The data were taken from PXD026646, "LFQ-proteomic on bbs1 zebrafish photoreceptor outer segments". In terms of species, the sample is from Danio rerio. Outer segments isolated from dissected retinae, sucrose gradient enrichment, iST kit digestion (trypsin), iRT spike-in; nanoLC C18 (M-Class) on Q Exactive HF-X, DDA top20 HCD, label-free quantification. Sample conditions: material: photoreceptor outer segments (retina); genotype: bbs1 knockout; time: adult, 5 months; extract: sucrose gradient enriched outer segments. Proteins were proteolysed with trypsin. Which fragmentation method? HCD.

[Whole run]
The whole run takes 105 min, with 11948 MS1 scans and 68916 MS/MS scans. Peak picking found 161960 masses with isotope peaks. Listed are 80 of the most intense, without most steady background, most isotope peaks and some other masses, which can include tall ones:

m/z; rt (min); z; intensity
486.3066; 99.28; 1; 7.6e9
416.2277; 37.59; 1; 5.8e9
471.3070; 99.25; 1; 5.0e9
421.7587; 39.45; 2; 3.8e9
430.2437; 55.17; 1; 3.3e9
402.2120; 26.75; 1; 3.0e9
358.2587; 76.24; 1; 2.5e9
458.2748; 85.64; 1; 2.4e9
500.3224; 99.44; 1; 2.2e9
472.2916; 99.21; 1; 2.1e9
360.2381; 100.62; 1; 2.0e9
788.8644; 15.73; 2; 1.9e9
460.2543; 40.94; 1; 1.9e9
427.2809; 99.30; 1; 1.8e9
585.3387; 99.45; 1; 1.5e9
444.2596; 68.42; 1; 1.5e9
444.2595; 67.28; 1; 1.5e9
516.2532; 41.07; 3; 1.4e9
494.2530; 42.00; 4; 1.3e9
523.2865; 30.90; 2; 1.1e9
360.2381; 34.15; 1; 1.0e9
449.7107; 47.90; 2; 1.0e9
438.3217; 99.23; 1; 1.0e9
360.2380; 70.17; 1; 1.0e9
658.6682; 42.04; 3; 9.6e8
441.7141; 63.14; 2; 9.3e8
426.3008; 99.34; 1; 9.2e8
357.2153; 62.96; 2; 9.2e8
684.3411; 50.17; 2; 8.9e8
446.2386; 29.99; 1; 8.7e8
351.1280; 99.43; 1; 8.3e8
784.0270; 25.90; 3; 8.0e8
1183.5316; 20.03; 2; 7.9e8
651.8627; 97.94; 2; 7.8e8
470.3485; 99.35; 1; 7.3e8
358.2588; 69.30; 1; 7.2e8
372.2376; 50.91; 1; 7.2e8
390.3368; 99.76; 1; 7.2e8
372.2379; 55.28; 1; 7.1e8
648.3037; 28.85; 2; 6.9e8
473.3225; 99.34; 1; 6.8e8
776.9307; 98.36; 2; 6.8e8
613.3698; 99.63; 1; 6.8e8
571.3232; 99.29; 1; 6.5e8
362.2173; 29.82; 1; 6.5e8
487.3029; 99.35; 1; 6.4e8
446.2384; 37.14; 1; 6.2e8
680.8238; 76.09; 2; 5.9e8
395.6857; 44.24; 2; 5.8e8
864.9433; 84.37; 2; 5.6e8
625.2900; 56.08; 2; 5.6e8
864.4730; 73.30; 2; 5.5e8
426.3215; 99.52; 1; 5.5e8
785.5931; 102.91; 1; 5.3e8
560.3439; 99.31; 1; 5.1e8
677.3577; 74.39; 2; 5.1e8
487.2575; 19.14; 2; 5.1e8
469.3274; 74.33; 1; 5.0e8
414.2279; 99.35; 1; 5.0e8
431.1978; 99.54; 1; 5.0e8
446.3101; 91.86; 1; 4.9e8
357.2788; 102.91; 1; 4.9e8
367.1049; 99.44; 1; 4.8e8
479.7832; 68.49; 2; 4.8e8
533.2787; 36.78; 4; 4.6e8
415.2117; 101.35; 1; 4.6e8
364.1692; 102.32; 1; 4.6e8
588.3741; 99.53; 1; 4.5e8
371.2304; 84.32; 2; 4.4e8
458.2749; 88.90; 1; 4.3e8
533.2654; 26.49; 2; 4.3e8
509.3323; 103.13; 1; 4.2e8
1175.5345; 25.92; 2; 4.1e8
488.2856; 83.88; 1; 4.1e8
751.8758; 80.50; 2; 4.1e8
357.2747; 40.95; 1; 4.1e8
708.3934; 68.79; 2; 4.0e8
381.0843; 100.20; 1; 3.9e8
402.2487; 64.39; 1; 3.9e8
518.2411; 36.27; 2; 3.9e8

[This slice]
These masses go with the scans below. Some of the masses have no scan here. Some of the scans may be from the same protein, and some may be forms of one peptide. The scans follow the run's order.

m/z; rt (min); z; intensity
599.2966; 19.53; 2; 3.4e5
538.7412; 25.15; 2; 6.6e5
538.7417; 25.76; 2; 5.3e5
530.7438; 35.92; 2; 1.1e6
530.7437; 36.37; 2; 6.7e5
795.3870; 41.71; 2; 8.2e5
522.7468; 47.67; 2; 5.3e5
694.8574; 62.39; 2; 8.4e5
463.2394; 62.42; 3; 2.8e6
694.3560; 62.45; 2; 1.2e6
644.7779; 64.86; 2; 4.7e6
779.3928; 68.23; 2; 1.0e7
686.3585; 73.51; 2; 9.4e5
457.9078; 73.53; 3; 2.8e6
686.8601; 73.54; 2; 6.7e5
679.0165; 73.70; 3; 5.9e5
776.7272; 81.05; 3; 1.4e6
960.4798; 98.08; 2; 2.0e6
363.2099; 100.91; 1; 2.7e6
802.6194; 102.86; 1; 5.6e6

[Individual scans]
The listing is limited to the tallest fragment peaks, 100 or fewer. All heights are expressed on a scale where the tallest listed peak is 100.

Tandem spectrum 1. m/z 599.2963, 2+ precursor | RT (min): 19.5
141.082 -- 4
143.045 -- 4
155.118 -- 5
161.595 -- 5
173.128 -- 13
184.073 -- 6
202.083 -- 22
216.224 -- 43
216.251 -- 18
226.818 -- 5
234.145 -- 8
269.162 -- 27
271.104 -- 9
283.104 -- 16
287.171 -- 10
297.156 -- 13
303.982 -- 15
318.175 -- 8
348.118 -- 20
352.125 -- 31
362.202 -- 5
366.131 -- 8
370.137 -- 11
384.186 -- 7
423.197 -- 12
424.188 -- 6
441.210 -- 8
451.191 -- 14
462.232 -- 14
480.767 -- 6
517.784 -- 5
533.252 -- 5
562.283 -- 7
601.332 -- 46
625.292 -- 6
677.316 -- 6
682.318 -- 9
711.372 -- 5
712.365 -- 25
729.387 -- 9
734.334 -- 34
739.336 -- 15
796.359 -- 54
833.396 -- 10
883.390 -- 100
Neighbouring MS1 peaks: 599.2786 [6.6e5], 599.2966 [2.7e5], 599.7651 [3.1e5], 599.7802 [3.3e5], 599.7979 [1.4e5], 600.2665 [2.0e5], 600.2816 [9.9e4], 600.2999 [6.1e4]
ID: (pyro)-QGNSVQPAAQSK
Chance of being right: 99%
Source protein: Phosphodiesterase (pde6a, Q800E7)
Marked peaks: 234.145 -> y(2); 283.104 -> b(3); 297.156 -> int QPA; 352.125 -> b(4)-H2O; 362.202 -> y(3); 370.137 -> b(4); 451.191 -> b(5)-H2O; 601.332 -> y(6); 711.372 -> y(7)-H2O; 712.365 -> y(7)-NH3; 729.387 -> y(7)
Probable co-eluting peptide: GGSISGGGYGSGGGK [z=2] - 202.083 -> b(3); 318.175 -> y(4); 462.232 -> y(6); 625.292 -> y(7); 682.318 -> y(8); 739.336 -> y(9); 796.359 -> y(10); 883.390 -> y(11)

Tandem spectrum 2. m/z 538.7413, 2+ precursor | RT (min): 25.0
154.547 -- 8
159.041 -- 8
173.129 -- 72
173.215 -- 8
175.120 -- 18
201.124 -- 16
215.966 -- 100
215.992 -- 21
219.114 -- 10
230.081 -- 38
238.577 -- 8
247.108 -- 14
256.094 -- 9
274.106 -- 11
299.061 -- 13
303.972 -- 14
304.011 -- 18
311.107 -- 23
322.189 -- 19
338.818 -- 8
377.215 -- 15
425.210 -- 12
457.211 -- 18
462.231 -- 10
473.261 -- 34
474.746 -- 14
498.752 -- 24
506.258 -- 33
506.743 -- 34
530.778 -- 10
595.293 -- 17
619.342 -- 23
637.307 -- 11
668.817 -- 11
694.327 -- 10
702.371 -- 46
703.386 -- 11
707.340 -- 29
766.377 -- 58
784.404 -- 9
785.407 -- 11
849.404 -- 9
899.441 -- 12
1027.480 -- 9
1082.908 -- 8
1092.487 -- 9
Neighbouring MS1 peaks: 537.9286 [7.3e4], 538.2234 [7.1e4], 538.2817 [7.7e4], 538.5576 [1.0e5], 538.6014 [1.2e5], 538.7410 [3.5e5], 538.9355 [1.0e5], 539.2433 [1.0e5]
ID: YM(ox)M(ox)LETTR
Chance of being right: 99%
Source protein: Phosphodiesterase (pde6a, Q800E7)
Marked peaks: 175.120 -> y(1); 247.108 -> b(2)-CH4SO; 311.107 -> b(2); 377.215 -> y(3); 425.210 -> y(7)-CH4SO^2+; 457.211 -> y(7)^2+; 506.258 -> y(4); 506.743 -> prec-CH4SO^2+; 619.342 -> y(5); 766.377 -> y(6)

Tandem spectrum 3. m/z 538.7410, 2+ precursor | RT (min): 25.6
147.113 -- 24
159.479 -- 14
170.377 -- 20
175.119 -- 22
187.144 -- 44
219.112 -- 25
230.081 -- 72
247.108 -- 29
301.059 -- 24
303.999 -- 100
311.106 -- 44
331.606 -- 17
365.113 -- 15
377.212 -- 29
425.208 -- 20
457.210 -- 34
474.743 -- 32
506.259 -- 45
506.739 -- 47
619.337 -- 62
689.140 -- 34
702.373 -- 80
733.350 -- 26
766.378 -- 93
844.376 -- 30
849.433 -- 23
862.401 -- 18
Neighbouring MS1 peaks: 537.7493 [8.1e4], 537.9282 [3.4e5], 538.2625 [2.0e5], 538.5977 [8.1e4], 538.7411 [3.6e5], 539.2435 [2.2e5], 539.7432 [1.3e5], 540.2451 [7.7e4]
Same precursor as scan 2. The peaks in common include that scan's b(2), y(1), y(3), y(4), y(5), y(6) and y(7)^2+.
ID: YM(ox)M(ox)LETTR
Chance of being right: 99%
Source protein: Phosphodiesterase (pde6a, Q800E7)
Marked peaks: 175.119 -> y(1); 247.108 -> b(2)-CH4SO; 311.106 -> b(2); 377.212 -> y(3); 425.208 -> y(7)-CH4SO^2+; 457.210 -> y(7)^2+; 506.259 -> y(4); 506.739 -> prec-CH4SO^2+; 619.337 -> y(5); 766.378 -> y(6)

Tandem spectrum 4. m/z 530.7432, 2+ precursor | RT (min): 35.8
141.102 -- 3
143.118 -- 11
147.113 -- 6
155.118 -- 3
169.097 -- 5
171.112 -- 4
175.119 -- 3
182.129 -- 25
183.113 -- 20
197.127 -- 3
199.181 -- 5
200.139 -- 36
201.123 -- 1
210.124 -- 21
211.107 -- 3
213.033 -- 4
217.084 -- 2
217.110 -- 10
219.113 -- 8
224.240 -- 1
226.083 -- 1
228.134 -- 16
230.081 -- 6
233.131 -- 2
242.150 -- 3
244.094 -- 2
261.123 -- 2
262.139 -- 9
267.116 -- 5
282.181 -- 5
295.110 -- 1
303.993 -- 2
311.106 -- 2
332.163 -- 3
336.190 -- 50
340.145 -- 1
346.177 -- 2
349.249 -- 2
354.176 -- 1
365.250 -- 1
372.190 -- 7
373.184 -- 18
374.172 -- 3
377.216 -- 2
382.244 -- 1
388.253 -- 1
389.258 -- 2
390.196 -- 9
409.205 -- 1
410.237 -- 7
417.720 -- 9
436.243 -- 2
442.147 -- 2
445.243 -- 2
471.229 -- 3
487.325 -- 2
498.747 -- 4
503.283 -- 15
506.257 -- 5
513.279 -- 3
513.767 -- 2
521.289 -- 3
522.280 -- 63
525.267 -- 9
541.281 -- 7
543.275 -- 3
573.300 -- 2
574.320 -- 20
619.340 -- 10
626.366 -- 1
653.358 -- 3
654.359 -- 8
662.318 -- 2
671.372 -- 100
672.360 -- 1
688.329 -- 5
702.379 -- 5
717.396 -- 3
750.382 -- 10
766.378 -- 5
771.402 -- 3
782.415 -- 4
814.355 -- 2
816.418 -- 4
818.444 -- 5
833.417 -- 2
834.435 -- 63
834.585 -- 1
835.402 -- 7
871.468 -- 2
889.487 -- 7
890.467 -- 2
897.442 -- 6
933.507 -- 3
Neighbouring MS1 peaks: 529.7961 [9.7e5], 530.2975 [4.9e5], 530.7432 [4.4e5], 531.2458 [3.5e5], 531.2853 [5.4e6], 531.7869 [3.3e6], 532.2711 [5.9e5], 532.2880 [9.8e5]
Against scan 3, this peptide measures about 16.00 Da lighter. The peaks in common include that scan's y(1), y(3), y(4), y(5) and y(6). Moved by the same mass: that scan's b(2) to 295.110.
ID: YMM(ox)LETTR
Chance of being right: 80%
Next best: YM(ox)MLETTR - 10%
These differ only in where the modification sits.
Source protein: Phosphodiesterase (pde6a, Q800E7)
Marked peaks under the best match: 175.119 -> y(1); 267.116 -> a(2); 295.110 -> b(2); 377.216 -> y(3); 442.147 -> b(3); 498.747 -> prec-CH4SO^2+; 506.257 -> y(4); 619.340 -> y(5); 702.379 -> y(6)-CH4SO; 766.378 -> y(6); 833.417 -> y(7)-CH4SO
Probable co-eluting peptide: QVYPALQDK [z=2] - 147.113 -> y(1); 228.134 -> b(2); 262.139 -> y(2); 390.196 -> y(3); 503.283 -> y(4); 574.320 -> y(5); 671.372 -> y(6); 834.435 -> y(7); 933.507 -> y(8)

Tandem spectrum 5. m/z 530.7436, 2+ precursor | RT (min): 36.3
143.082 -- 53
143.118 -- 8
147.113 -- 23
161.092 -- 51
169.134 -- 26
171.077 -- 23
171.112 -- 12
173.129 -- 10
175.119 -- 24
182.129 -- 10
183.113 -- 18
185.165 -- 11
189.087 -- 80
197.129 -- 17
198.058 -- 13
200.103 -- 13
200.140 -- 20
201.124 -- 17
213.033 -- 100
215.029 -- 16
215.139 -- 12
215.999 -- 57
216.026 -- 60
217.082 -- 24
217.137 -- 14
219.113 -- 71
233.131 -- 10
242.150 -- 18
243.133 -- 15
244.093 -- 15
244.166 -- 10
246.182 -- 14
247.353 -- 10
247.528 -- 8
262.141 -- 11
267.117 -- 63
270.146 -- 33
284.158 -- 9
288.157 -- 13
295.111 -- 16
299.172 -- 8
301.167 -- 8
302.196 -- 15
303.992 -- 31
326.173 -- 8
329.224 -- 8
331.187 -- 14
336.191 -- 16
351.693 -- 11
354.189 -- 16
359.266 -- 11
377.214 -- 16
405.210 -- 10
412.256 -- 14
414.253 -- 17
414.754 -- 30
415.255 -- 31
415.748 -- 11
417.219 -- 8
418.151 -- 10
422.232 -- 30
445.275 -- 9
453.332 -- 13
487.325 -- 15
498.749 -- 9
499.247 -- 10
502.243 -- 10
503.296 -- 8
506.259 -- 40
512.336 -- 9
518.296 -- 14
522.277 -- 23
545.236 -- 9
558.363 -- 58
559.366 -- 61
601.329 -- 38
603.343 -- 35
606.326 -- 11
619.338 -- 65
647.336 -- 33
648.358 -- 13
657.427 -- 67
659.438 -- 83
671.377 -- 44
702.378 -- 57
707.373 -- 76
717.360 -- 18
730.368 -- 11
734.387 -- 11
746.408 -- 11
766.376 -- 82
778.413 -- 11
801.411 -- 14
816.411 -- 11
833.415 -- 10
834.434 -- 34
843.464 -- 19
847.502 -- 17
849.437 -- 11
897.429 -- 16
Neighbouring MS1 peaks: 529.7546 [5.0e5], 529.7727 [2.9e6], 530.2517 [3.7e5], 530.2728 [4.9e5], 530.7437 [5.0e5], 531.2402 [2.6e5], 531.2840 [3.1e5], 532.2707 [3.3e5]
Against scan 3, this peptide measures about 15.99 Da lighter. Shared peaks include that scan's y(1), y(3), y(4), y(5) and y(6). Shifted by that mass: that scan's b(2) to 295.111.
ID: YMM(ox)LETTR
Chance of being right: 99%
Source protein: Phosphodiesterase (pde6a, Q800E7)
Marked peaks: 175.119 -> y(1); 267.117 -> a(2); 295.111 -> b(2); 301.167 -> y(5)-H2O^2+; 377.214 -> y(3); 506.259 -> y(4); 601.329 -> y(5)-H2O; 619.338 -> y(5); 702.378 -> y(6)-CH4SO; 766.376 -> y(6); 833.415 -> y(7)-CH4SO

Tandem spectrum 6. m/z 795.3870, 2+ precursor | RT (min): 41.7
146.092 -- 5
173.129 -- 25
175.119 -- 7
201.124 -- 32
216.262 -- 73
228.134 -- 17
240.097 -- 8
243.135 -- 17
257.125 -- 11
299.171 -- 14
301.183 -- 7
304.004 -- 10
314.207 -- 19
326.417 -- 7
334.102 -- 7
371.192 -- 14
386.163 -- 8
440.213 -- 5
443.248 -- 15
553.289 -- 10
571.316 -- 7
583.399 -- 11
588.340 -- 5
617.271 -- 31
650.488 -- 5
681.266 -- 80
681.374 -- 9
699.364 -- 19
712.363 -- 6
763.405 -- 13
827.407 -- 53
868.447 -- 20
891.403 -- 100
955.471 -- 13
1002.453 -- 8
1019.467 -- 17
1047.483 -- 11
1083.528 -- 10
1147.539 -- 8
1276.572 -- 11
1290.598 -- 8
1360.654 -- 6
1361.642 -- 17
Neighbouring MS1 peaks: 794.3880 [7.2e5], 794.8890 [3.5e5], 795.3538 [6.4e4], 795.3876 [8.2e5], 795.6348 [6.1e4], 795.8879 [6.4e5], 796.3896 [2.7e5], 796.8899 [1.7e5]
ID: TVLEQQPIPM(ox)M(ox)DR
Chance of being right: 99%
Source protein: Phosphodiesterase (pde6a, Q800E7)
Marked peaks: 173.129 -> a(2); 175.119 -> y(1); 201.124 -> b(2); 243.135 -> int LE; 257.125 -> int QQ; 314.207 -> b(3); 371.192 -> int LEQ; 443.248 -> b(4); 553.289 -> b(5)-H2O; 571.316 -> b(5); 617.271 -> y(5)-CH4SO; 681.266 -> y(5); 699.364 -> b(6); 827.407 -> y(7)-CH4SO; 891.403 -> y(7); 955.471 -> y(8)-CH4SO; 1002.453 -> y(8)-NH3; 1019.467 -> y(8); 1083.528 -> y(9)-CH4SO; 1147.539 -> y(9); 1276.572 -> y(10)

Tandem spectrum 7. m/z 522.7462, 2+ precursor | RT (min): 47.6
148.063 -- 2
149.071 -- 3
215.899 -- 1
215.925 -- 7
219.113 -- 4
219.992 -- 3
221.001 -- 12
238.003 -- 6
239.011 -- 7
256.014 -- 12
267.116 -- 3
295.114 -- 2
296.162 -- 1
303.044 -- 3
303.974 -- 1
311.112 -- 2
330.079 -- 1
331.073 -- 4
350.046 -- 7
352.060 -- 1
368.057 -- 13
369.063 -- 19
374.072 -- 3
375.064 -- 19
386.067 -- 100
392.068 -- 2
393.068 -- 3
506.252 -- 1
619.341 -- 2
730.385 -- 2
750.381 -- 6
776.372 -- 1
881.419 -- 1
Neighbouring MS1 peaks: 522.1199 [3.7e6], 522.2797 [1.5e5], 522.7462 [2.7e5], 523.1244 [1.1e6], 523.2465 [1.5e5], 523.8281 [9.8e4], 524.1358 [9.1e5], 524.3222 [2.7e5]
Compared with scan 5, this peptide measures about 15.99 Da lighter. Recurring here: scan 5's b(2), y(4) and y(5). Moved by the same mass: scan 5's y(6) to 750.381.
ID: YMMLETTR
Chance of being right: 90%
Source protein: Phosphodiesterase (pde6a, Q800E7)
Marked peaks: 267.116 -> a(2); 295.114 -> b(2); 506.252 -> y(4); 619.341 -> y(5); 750.381 -> y(6); 881.419 -> y(7)

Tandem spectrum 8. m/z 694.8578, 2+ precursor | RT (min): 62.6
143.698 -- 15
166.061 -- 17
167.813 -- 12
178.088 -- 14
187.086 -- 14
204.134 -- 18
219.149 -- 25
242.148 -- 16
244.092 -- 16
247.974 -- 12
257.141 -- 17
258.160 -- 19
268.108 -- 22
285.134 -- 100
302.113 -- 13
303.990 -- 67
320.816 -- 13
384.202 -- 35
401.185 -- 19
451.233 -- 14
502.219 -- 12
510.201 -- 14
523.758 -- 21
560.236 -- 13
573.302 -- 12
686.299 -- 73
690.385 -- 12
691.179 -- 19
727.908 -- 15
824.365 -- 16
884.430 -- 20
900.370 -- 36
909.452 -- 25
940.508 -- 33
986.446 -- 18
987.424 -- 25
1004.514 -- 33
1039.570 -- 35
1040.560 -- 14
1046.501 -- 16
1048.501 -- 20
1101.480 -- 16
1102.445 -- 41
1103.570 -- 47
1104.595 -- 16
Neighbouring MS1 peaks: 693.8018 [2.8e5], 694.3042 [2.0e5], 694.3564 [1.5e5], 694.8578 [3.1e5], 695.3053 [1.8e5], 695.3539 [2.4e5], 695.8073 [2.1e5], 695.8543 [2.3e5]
ID: FHVEITPM(ox)LER isolated at M+1
Chance of being right: 25%
Source protein: Phosphodiesterase (pde6a, Q800E7), if the peptide is right
Marked peaks: 257.141 -> a(2); 285.134 -> b(2); 384.202 -> b(3); 940.508 -> y(8)-CH4SO; 1004.514 -> y(8); 1103.570 -> y(9)

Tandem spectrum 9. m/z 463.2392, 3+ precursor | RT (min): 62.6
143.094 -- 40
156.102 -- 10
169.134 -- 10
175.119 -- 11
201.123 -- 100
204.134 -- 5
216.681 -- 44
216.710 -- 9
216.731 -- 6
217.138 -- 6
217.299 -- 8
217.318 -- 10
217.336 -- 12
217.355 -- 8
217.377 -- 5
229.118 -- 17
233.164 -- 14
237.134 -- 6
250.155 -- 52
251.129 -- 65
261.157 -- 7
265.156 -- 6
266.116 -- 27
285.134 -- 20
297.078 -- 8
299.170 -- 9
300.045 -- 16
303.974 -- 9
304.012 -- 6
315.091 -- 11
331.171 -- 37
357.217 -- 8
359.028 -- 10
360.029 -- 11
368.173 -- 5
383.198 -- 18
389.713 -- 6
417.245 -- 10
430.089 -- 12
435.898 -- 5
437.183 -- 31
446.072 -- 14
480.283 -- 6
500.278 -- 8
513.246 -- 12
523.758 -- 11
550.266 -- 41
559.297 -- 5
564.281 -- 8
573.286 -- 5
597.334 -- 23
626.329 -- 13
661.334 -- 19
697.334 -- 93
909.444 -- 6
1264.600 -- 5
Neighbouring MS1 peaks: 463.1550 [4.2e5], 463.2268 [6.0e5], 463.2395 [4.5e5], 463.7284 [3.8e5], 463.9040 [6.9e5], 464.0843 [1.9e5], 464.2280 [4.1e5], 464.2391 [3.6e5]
ID: FHVEITPM(ox)LER
Chance of being right: 90%
Source protein: Phosphodiesterase (pde6a, Q800E7)
Marked peaks: 175.119 -> y(1); 285.134 -> b(2); 299.170 -> y(5)-CH4SO^2+; 331.171 -> y(5)^2+; 417.245 -> y(3); 513.246 -> b(4); 564.281 -> y(4); 597.334 -> y(5)-CH4SO; 626.329 -> b(5); 661.334 -> y(5)

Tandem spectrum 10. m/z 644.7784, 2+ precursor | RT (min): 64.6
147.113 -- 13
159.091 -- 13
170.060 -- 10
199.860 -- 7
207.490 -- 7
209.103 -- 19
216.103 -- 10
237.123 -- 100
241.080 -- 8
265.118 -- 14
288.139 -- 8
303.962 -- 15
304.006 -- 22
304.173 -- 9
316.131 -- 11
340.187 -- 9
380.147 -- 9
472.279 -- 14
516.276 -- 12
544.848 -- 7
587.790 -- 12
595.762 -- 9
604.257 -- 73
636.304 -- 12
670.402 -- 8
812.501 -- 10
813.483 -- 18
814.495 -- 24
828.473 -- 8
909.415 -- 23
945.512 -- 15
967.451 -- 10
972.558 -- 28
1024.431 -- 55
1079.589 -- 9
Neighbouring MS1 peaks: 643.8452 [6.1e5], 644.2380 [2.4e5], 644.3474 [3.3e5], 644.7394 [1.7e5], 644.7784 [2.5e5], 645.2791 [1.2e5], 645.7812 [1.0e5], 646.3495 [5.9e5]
ID: TYDSWDSWTK
Chance of being right: 90%
Source protein: Phosphodiesterase (pde6a, Q800E7)
Marked peaks: 147.113 -> y(1); 159.091 -> Imm-W; 237.123 -> a(2); 265.118 -> b(2); 380.147 -> b(3); 636.304 -> y(5); 909.415 -> y(7); 1024.431 -> y(8)

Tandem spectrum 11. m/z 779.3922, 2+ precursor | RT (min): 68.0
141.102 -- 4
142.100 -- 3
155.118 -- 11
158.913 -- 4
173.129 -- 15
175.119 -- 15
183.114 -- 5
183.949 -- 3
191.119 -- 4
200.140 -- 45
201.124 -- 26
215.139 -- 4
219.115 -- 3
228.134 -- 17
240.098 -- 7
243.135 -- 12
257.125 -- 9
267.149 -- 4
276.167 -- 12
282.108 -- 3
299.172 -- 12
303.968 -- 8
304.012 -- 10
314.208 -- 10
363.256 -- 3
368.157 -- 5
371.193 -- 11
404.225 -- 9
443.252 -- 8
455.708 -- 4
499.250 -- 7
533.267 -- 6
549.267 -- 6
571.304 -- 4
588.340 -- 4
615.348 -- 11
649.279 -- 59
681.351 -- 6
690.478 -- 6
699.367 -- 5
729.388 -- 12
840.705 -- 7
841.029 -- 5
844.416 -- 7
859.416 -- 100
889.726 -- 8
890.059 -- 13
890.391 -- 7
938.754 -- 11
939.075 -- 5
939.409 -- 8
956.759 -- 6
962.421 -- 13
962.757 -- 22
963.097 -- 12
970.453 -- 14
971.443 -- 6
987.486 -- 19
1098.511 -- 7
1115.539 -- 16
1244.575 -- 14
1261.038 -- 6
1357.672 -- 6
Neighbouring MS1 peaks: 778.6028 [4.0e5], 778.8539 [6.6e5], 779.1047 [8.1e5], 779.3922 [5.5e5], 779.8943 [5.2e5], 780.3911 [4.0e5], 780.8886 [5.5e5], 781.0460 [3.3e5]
Against scan 6, this peptide measures about 31.99 Da lighter. Recurring here: scan 6's b(2), b(3), b(4), b(5), b(6) and y(1). Shifted by that mass: scan 6's y(5) to 649.279, y(7) to 859.416, y(8) to 987.486, y(9) to 1115.539, y(10) to 1244.575.
ID: TVLEQQPIPMMDR
Chance of being right: 99%
Source protein: Phosphodiesterase (pde6a, Q800E7)
Marked peaks: 173.129 -> a(2); 175.119 -> y(1); 183.114 -> b(2)-H2O; 201.124 -> b(2); 215.139 -> int LE-CO; 243.135 -> int LE; 257.125 -> int QQ; 314.208 -> b(3); 371.193 -> int LEQ; 443.252 -> b(4); 499.250 -> int LEQQ; 549.267 -> y(9)-H2O^2+; 571.304 -> b(5); 649.279 -> y(5); 681.351 -> b(6)-H2O; 699.367 -> b(6); 859.416 -> y(7); 970.453 -> y(8)-NH3; 987.486 -> y(8); 1098.511 -> y(9)-NH3; 1115.539 -> y(9); 1244.575 -> y(10); 1357.672 -> y(11)

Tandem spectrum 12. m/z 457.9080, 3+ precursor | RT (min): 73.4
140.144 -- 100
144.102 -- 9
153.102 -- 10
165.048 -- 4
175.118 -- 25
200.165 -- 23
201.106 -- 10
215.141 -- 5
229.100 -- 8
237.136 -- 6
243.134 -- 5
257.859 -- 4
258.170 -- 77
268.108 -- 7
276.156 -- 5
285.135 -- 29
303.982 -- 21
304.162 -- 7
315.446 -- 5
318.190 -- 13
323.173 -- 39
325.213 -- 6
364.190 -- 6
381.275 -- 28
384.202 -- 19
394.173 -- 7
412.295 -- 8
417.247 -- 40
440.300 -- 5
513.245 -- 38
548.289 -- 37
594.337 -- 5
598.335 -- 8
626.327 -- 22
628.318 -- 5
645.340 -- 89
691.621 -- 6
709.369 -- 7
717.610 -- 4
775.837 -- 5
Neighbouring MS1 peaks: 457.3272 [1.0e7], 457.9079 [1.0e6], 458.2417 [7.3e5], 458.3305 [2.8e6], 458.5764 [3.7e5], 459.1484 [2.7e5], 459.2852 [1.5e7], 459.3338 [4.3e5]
Relative to scan 9, this peptide measures about 15.99 Da lighter. Recurring here: that scan's b(2), b(4), b(5), y(1) and y(3). Moved by the same mass, divided by the ion's charge: that scan's y(4) to 548.289, y(5) to 645.340, y(5)^2+ to 323.173.
ID: FHVEITPMLER
Chance of being right: 99%
Source protein: Phosphodiesterase (pde6a, Q800E7)
Marked peaks: 175.118 -> y(1); 201.106 -> int PM-CO; 215.141 -> int IT; 229.100 -> int PM; 237.136 -> int HV; 243.134 -> int EI; 285.135 -> b(2); 304.162 -> y(2); 323.173 -> y(5)^2+; 364.190 -> b(6)^2+; 384.202 -> b(3); 417.247 -> y(3); 513.245 -> b(4); 548.289 -> y(4); 598.335 -> a(5); 626.327 -> b(5); 628.318 -> y(5)-NH3; 645.340 -> y(5); 709.369 -> b(6)-H2O

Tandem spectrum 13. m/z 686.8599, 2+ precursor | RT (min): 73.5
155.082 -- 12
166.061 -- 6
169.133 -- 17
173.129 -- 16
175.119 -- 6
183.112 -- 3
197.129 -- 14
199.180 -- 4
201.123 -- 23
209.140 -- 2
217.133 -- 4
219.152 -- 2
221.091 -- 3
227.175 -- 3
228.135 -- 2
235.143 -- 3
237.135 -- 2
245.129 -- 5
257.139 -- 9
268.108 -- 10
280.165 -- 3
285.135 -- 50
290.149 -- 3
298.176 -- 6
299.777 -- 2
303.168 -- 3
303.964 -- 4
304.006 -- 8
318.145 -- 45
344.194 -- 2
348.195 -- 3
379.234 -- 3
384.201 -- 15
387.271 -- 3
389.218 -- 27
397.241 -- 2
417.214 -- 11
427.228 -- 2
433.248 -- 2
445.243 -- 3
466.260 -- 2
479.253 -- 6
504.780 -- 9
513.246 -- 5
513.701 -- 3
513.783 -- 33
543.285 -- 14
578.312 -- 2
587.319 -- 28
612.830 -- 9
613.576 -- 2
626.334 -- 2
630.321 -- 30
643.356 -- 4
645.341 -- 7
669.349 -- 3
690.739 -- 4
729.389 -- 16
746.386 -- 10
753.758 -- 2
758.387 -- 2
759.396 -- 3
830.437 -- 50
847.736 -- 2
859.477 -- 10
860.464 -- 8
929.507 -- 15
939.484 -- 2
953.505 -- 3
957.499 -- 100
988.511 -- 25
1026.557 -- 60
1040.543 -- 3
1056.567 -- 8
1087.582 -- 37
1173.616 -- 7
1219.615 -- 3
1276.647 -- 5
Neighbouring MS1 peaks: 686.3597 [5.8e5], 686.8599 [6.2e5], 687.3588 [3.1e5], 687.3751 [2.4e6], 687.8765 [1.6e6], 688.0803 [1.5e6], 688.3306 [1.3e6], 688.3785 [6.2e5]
ID: FHVEITPMLER isolated at M+1
Chance of being right: 99%
Source protein: Phosphodiesterase (pde6a, Q800E7)
Marked peaks: 175.119 -> y(1); 257.139 -> a(2); 285.135 -> b(2); 384.201 -> b(3); 513.246 -> b(4); 612.830 -> y(10)^2+; 626.334 -> b(5); 645.341 -> y(5); 746.386 -> y(6); 859.477 -> y(7); 988.511 -> y(8); 1087.582 -> y(9)

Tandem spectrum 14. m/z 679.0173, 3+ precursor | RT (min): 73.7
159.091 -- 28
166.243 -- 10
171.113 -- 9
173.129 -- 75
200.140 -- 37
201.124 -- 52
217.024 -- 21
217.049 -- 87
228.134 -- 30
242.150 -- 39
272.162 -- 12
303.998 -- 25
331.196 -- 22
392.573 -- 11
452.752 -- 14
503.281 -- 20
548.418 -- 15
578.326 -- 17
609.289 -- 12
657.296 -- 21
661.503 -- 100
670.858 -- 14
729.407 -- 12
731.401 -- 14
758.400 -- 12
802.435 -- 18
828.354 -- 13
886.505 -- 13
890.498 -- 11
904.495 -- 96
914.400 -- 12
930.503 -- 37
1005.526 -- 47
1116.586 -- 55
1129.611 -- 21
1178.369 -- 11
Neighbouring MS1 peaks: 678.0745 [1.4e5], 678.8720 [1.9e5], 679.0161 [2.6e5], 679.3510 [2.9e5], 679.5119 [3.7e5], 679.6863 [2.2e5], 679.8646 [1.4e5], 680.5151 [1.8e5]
ID: SLASEDVNTITPTQGFNIK
Chance of being right: 90%
Source protein: ADP-ribosylation factor-like protein 3 (arl3l2, Q6PC43)
Marked peaks: 173.129 -> a(2); 201.124 -> b(2); 272.162 -> b(3); 452.752 -> y(8)^2+; 503.281 -> y(9)^2+; 578.326 -> y(5); 904.495 -> y(8); 1005.526 -> y(9)

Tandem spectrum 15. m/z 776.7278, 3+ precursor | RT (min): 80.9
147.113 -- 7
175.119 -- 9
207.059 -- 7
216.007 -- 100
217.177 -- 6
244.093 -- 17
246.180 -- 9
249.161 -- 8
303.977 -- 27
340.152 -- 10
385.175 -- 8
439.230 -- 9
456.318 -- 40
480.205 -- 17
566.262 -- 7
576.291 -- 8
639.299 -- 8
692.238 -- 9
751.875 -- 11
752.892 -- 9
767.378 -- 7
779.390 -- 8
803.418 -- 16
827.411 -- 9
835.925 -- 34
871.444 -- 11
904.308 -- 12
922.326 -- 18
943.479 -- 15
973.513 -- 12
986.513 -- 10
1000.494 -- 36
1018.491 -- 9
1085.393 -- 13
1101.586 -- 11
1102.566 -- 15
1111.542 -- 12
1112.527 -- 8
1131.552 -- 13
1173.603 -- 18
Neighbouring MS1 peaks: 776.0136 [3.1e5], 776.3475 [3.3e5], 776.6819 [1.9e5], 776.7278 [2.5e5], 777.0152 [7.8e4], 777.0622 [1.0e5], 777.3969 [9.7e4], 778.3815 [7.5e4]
ID: QDLGTAAPASEIAEGLNLHTYR isolated at M+1
Chance of being right: 99%
Source protein: ADP-ribosylation factor-like protein 3 (arl3l2, Q6PC43)
Marked peaks: 175.119 -> y(1); 244.093 -> b(2); 340.152 -> b(3)-NH3; 385.175 -> int PASE; 439.230 -> y(3); 576.291 -> y(4); 803.418 -> y(6); 827.411 -> y(15)-NH3^2+; 835.925 -> y(15)^2+; 871.444 -> y(16)^2+; 973.513 -> y(8); 1102.566 -> y(9); 1173.603 -> y(10)

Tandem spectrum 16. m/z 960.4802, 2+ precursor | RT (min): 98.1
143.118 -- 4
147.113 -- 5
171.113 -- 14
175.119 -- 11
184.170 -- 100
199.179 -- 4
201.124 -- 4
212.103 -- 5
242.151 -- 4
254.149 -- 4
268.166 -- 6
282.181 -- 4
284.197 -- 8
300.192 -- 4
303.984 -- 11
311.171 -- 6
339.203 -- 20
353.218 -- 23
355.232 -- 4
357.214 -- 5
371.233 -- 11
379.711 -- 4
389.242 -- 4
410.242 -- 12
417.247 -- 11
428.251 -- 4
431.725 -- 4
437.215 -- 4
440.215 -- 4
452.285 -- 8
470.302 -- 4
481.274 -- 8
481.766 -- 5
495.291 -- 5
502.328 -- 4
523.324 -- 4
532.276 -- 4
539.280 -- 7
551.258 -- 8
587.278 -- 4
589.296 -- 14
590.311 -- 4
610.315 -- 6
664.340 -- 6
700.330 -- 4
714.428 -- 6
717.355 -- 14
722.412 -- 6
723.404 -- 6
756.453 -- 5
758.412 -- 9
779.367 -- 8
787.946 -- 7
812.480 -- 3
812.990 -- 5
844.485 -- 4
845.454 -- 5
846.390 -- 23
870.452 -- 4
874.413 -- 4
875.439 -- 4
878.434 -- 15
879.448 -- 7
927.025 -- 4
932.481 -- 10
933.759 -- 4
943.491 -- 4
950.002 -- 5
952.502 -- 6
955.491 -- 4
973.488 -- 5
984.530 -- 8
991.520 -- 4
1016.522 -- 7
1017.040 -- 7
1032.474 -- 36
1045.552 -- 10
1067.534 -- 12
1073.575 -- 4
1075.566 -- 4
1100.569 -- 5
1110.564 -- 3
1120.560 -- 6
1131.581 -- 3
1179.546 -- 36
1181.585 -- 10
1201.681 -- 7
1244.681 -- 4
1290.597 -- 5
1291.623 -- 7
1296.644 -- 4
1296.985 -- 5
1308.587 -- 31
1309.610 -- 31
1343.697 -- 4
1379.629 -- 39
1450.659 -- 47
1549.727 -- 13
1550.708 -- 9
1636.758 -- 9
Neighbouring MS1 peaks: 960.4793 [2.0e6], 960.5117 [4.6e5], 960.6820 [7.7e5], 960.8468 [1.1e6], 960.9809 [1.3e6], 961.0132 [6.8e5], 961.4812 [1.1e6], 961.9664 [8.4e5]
ID: VALSVAAEFWEQGDLER
Chance of being right: 99%
Source protein: Phosphodiesterase (pde6a, Q800E7)
Marked peaks: 143.118 -> a(2); 171.113 -> b(2); 175.119 -> y(1); 201.124 -> int LS; 242.151 -> int VAA; 282.181 -> int LSV-H2O; 284.197 -> b(3); 300.192 -> int LSV; 353.218 -> b(4)-H2O; 371.233 -> b(4); 417.247 -> y(3); 452.285 -> b(5)-H2O; 470.302 -> b(5); 523.324 -> b(6)-H2O; 532.276 -> y(4); 589.296 -> y(5); 700.330 -> y(6)-NH3; 717.355 -> y(6); 723.404 -> b(8)-H2O; 846.390 -> y(7); 875.439 -> y(15)^2+; 1032.474 -> y(8); 1179.546 -> y(9); 1308.587 -> y(10); 1379.629 -> y(11); 1450.659 -> y(12); 1549.727 -> y(13); 1636.758 -> y(14)

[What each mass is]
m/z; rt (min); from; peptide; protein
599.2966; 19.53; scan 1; (pyro)-QGNSVQPAAQSK; pde6a
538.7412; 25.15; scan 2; YM(ox)M(ox)LETTR; pde6a
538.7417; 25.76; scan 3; YM(ox)M(ox)LETTR; pde6a
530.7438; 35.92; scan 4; YMM(ox)LETTR (site uncertain); pde6a
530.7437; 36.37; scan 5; YMM(ox)LETTR; pde6a
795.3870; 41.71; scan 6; TVLEQQPIPM(ox)M(ox)DR; pde6a
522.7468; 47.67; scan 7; YMMLETTR; pde6a
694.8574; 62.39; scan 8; FHVEITPM(ox)LER isolated at M+1 (only a guess); pde6a, if the peptide is right
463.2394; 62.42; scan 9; FHVEITPM(ox)LER; pde6a
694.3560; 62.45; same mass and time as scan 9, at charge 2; FHVEITPM(ox)LER; pde6a
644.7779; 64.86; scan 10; TYDSWDSWTK; pde6a
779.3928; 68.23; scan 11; TVLEQQPIPMMDR; pde6a
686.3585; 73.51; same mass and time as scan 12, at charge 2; FHVEITPMLER; pde6a
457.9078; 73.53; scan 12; FHVEITPMLER; pde6a
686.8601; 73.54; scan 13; FHVEITPMLER isolated at M+1; pde6a
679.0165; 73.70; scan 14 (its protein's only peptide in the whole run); SLASEDVNTITPTQGFNIK; arl3l2 (rests on one peptide)
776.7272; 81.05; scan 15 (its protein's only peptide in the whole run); QDLGTAAPASEIAEGLNLHTYR isolated at M+1; arl3l2 (rests on one peptide)
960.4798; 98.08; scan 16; VALSVAAEFWEQGDLER; pde6a
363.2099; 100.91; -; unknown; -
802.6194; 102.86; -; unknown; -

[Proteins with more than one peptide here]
- Scans 1, 2, 3, 4, 5, 6, 7, 9, 10, 11, 12, 13 and 16: 6 peptides of Phosphodiesterase (pde6a, Q800E7). These scans cover residues 691-708, 735-764, 792-802 and 842-853 of its 858 residues. Scan 8 may belong here too.
- Scans 14 and 15: 2 peptides of ADP-ribosylation factor-like protein 3 (arl3l2, Q6PC43). These scans cover residues 41-59 and 133-154 of its 187 residues.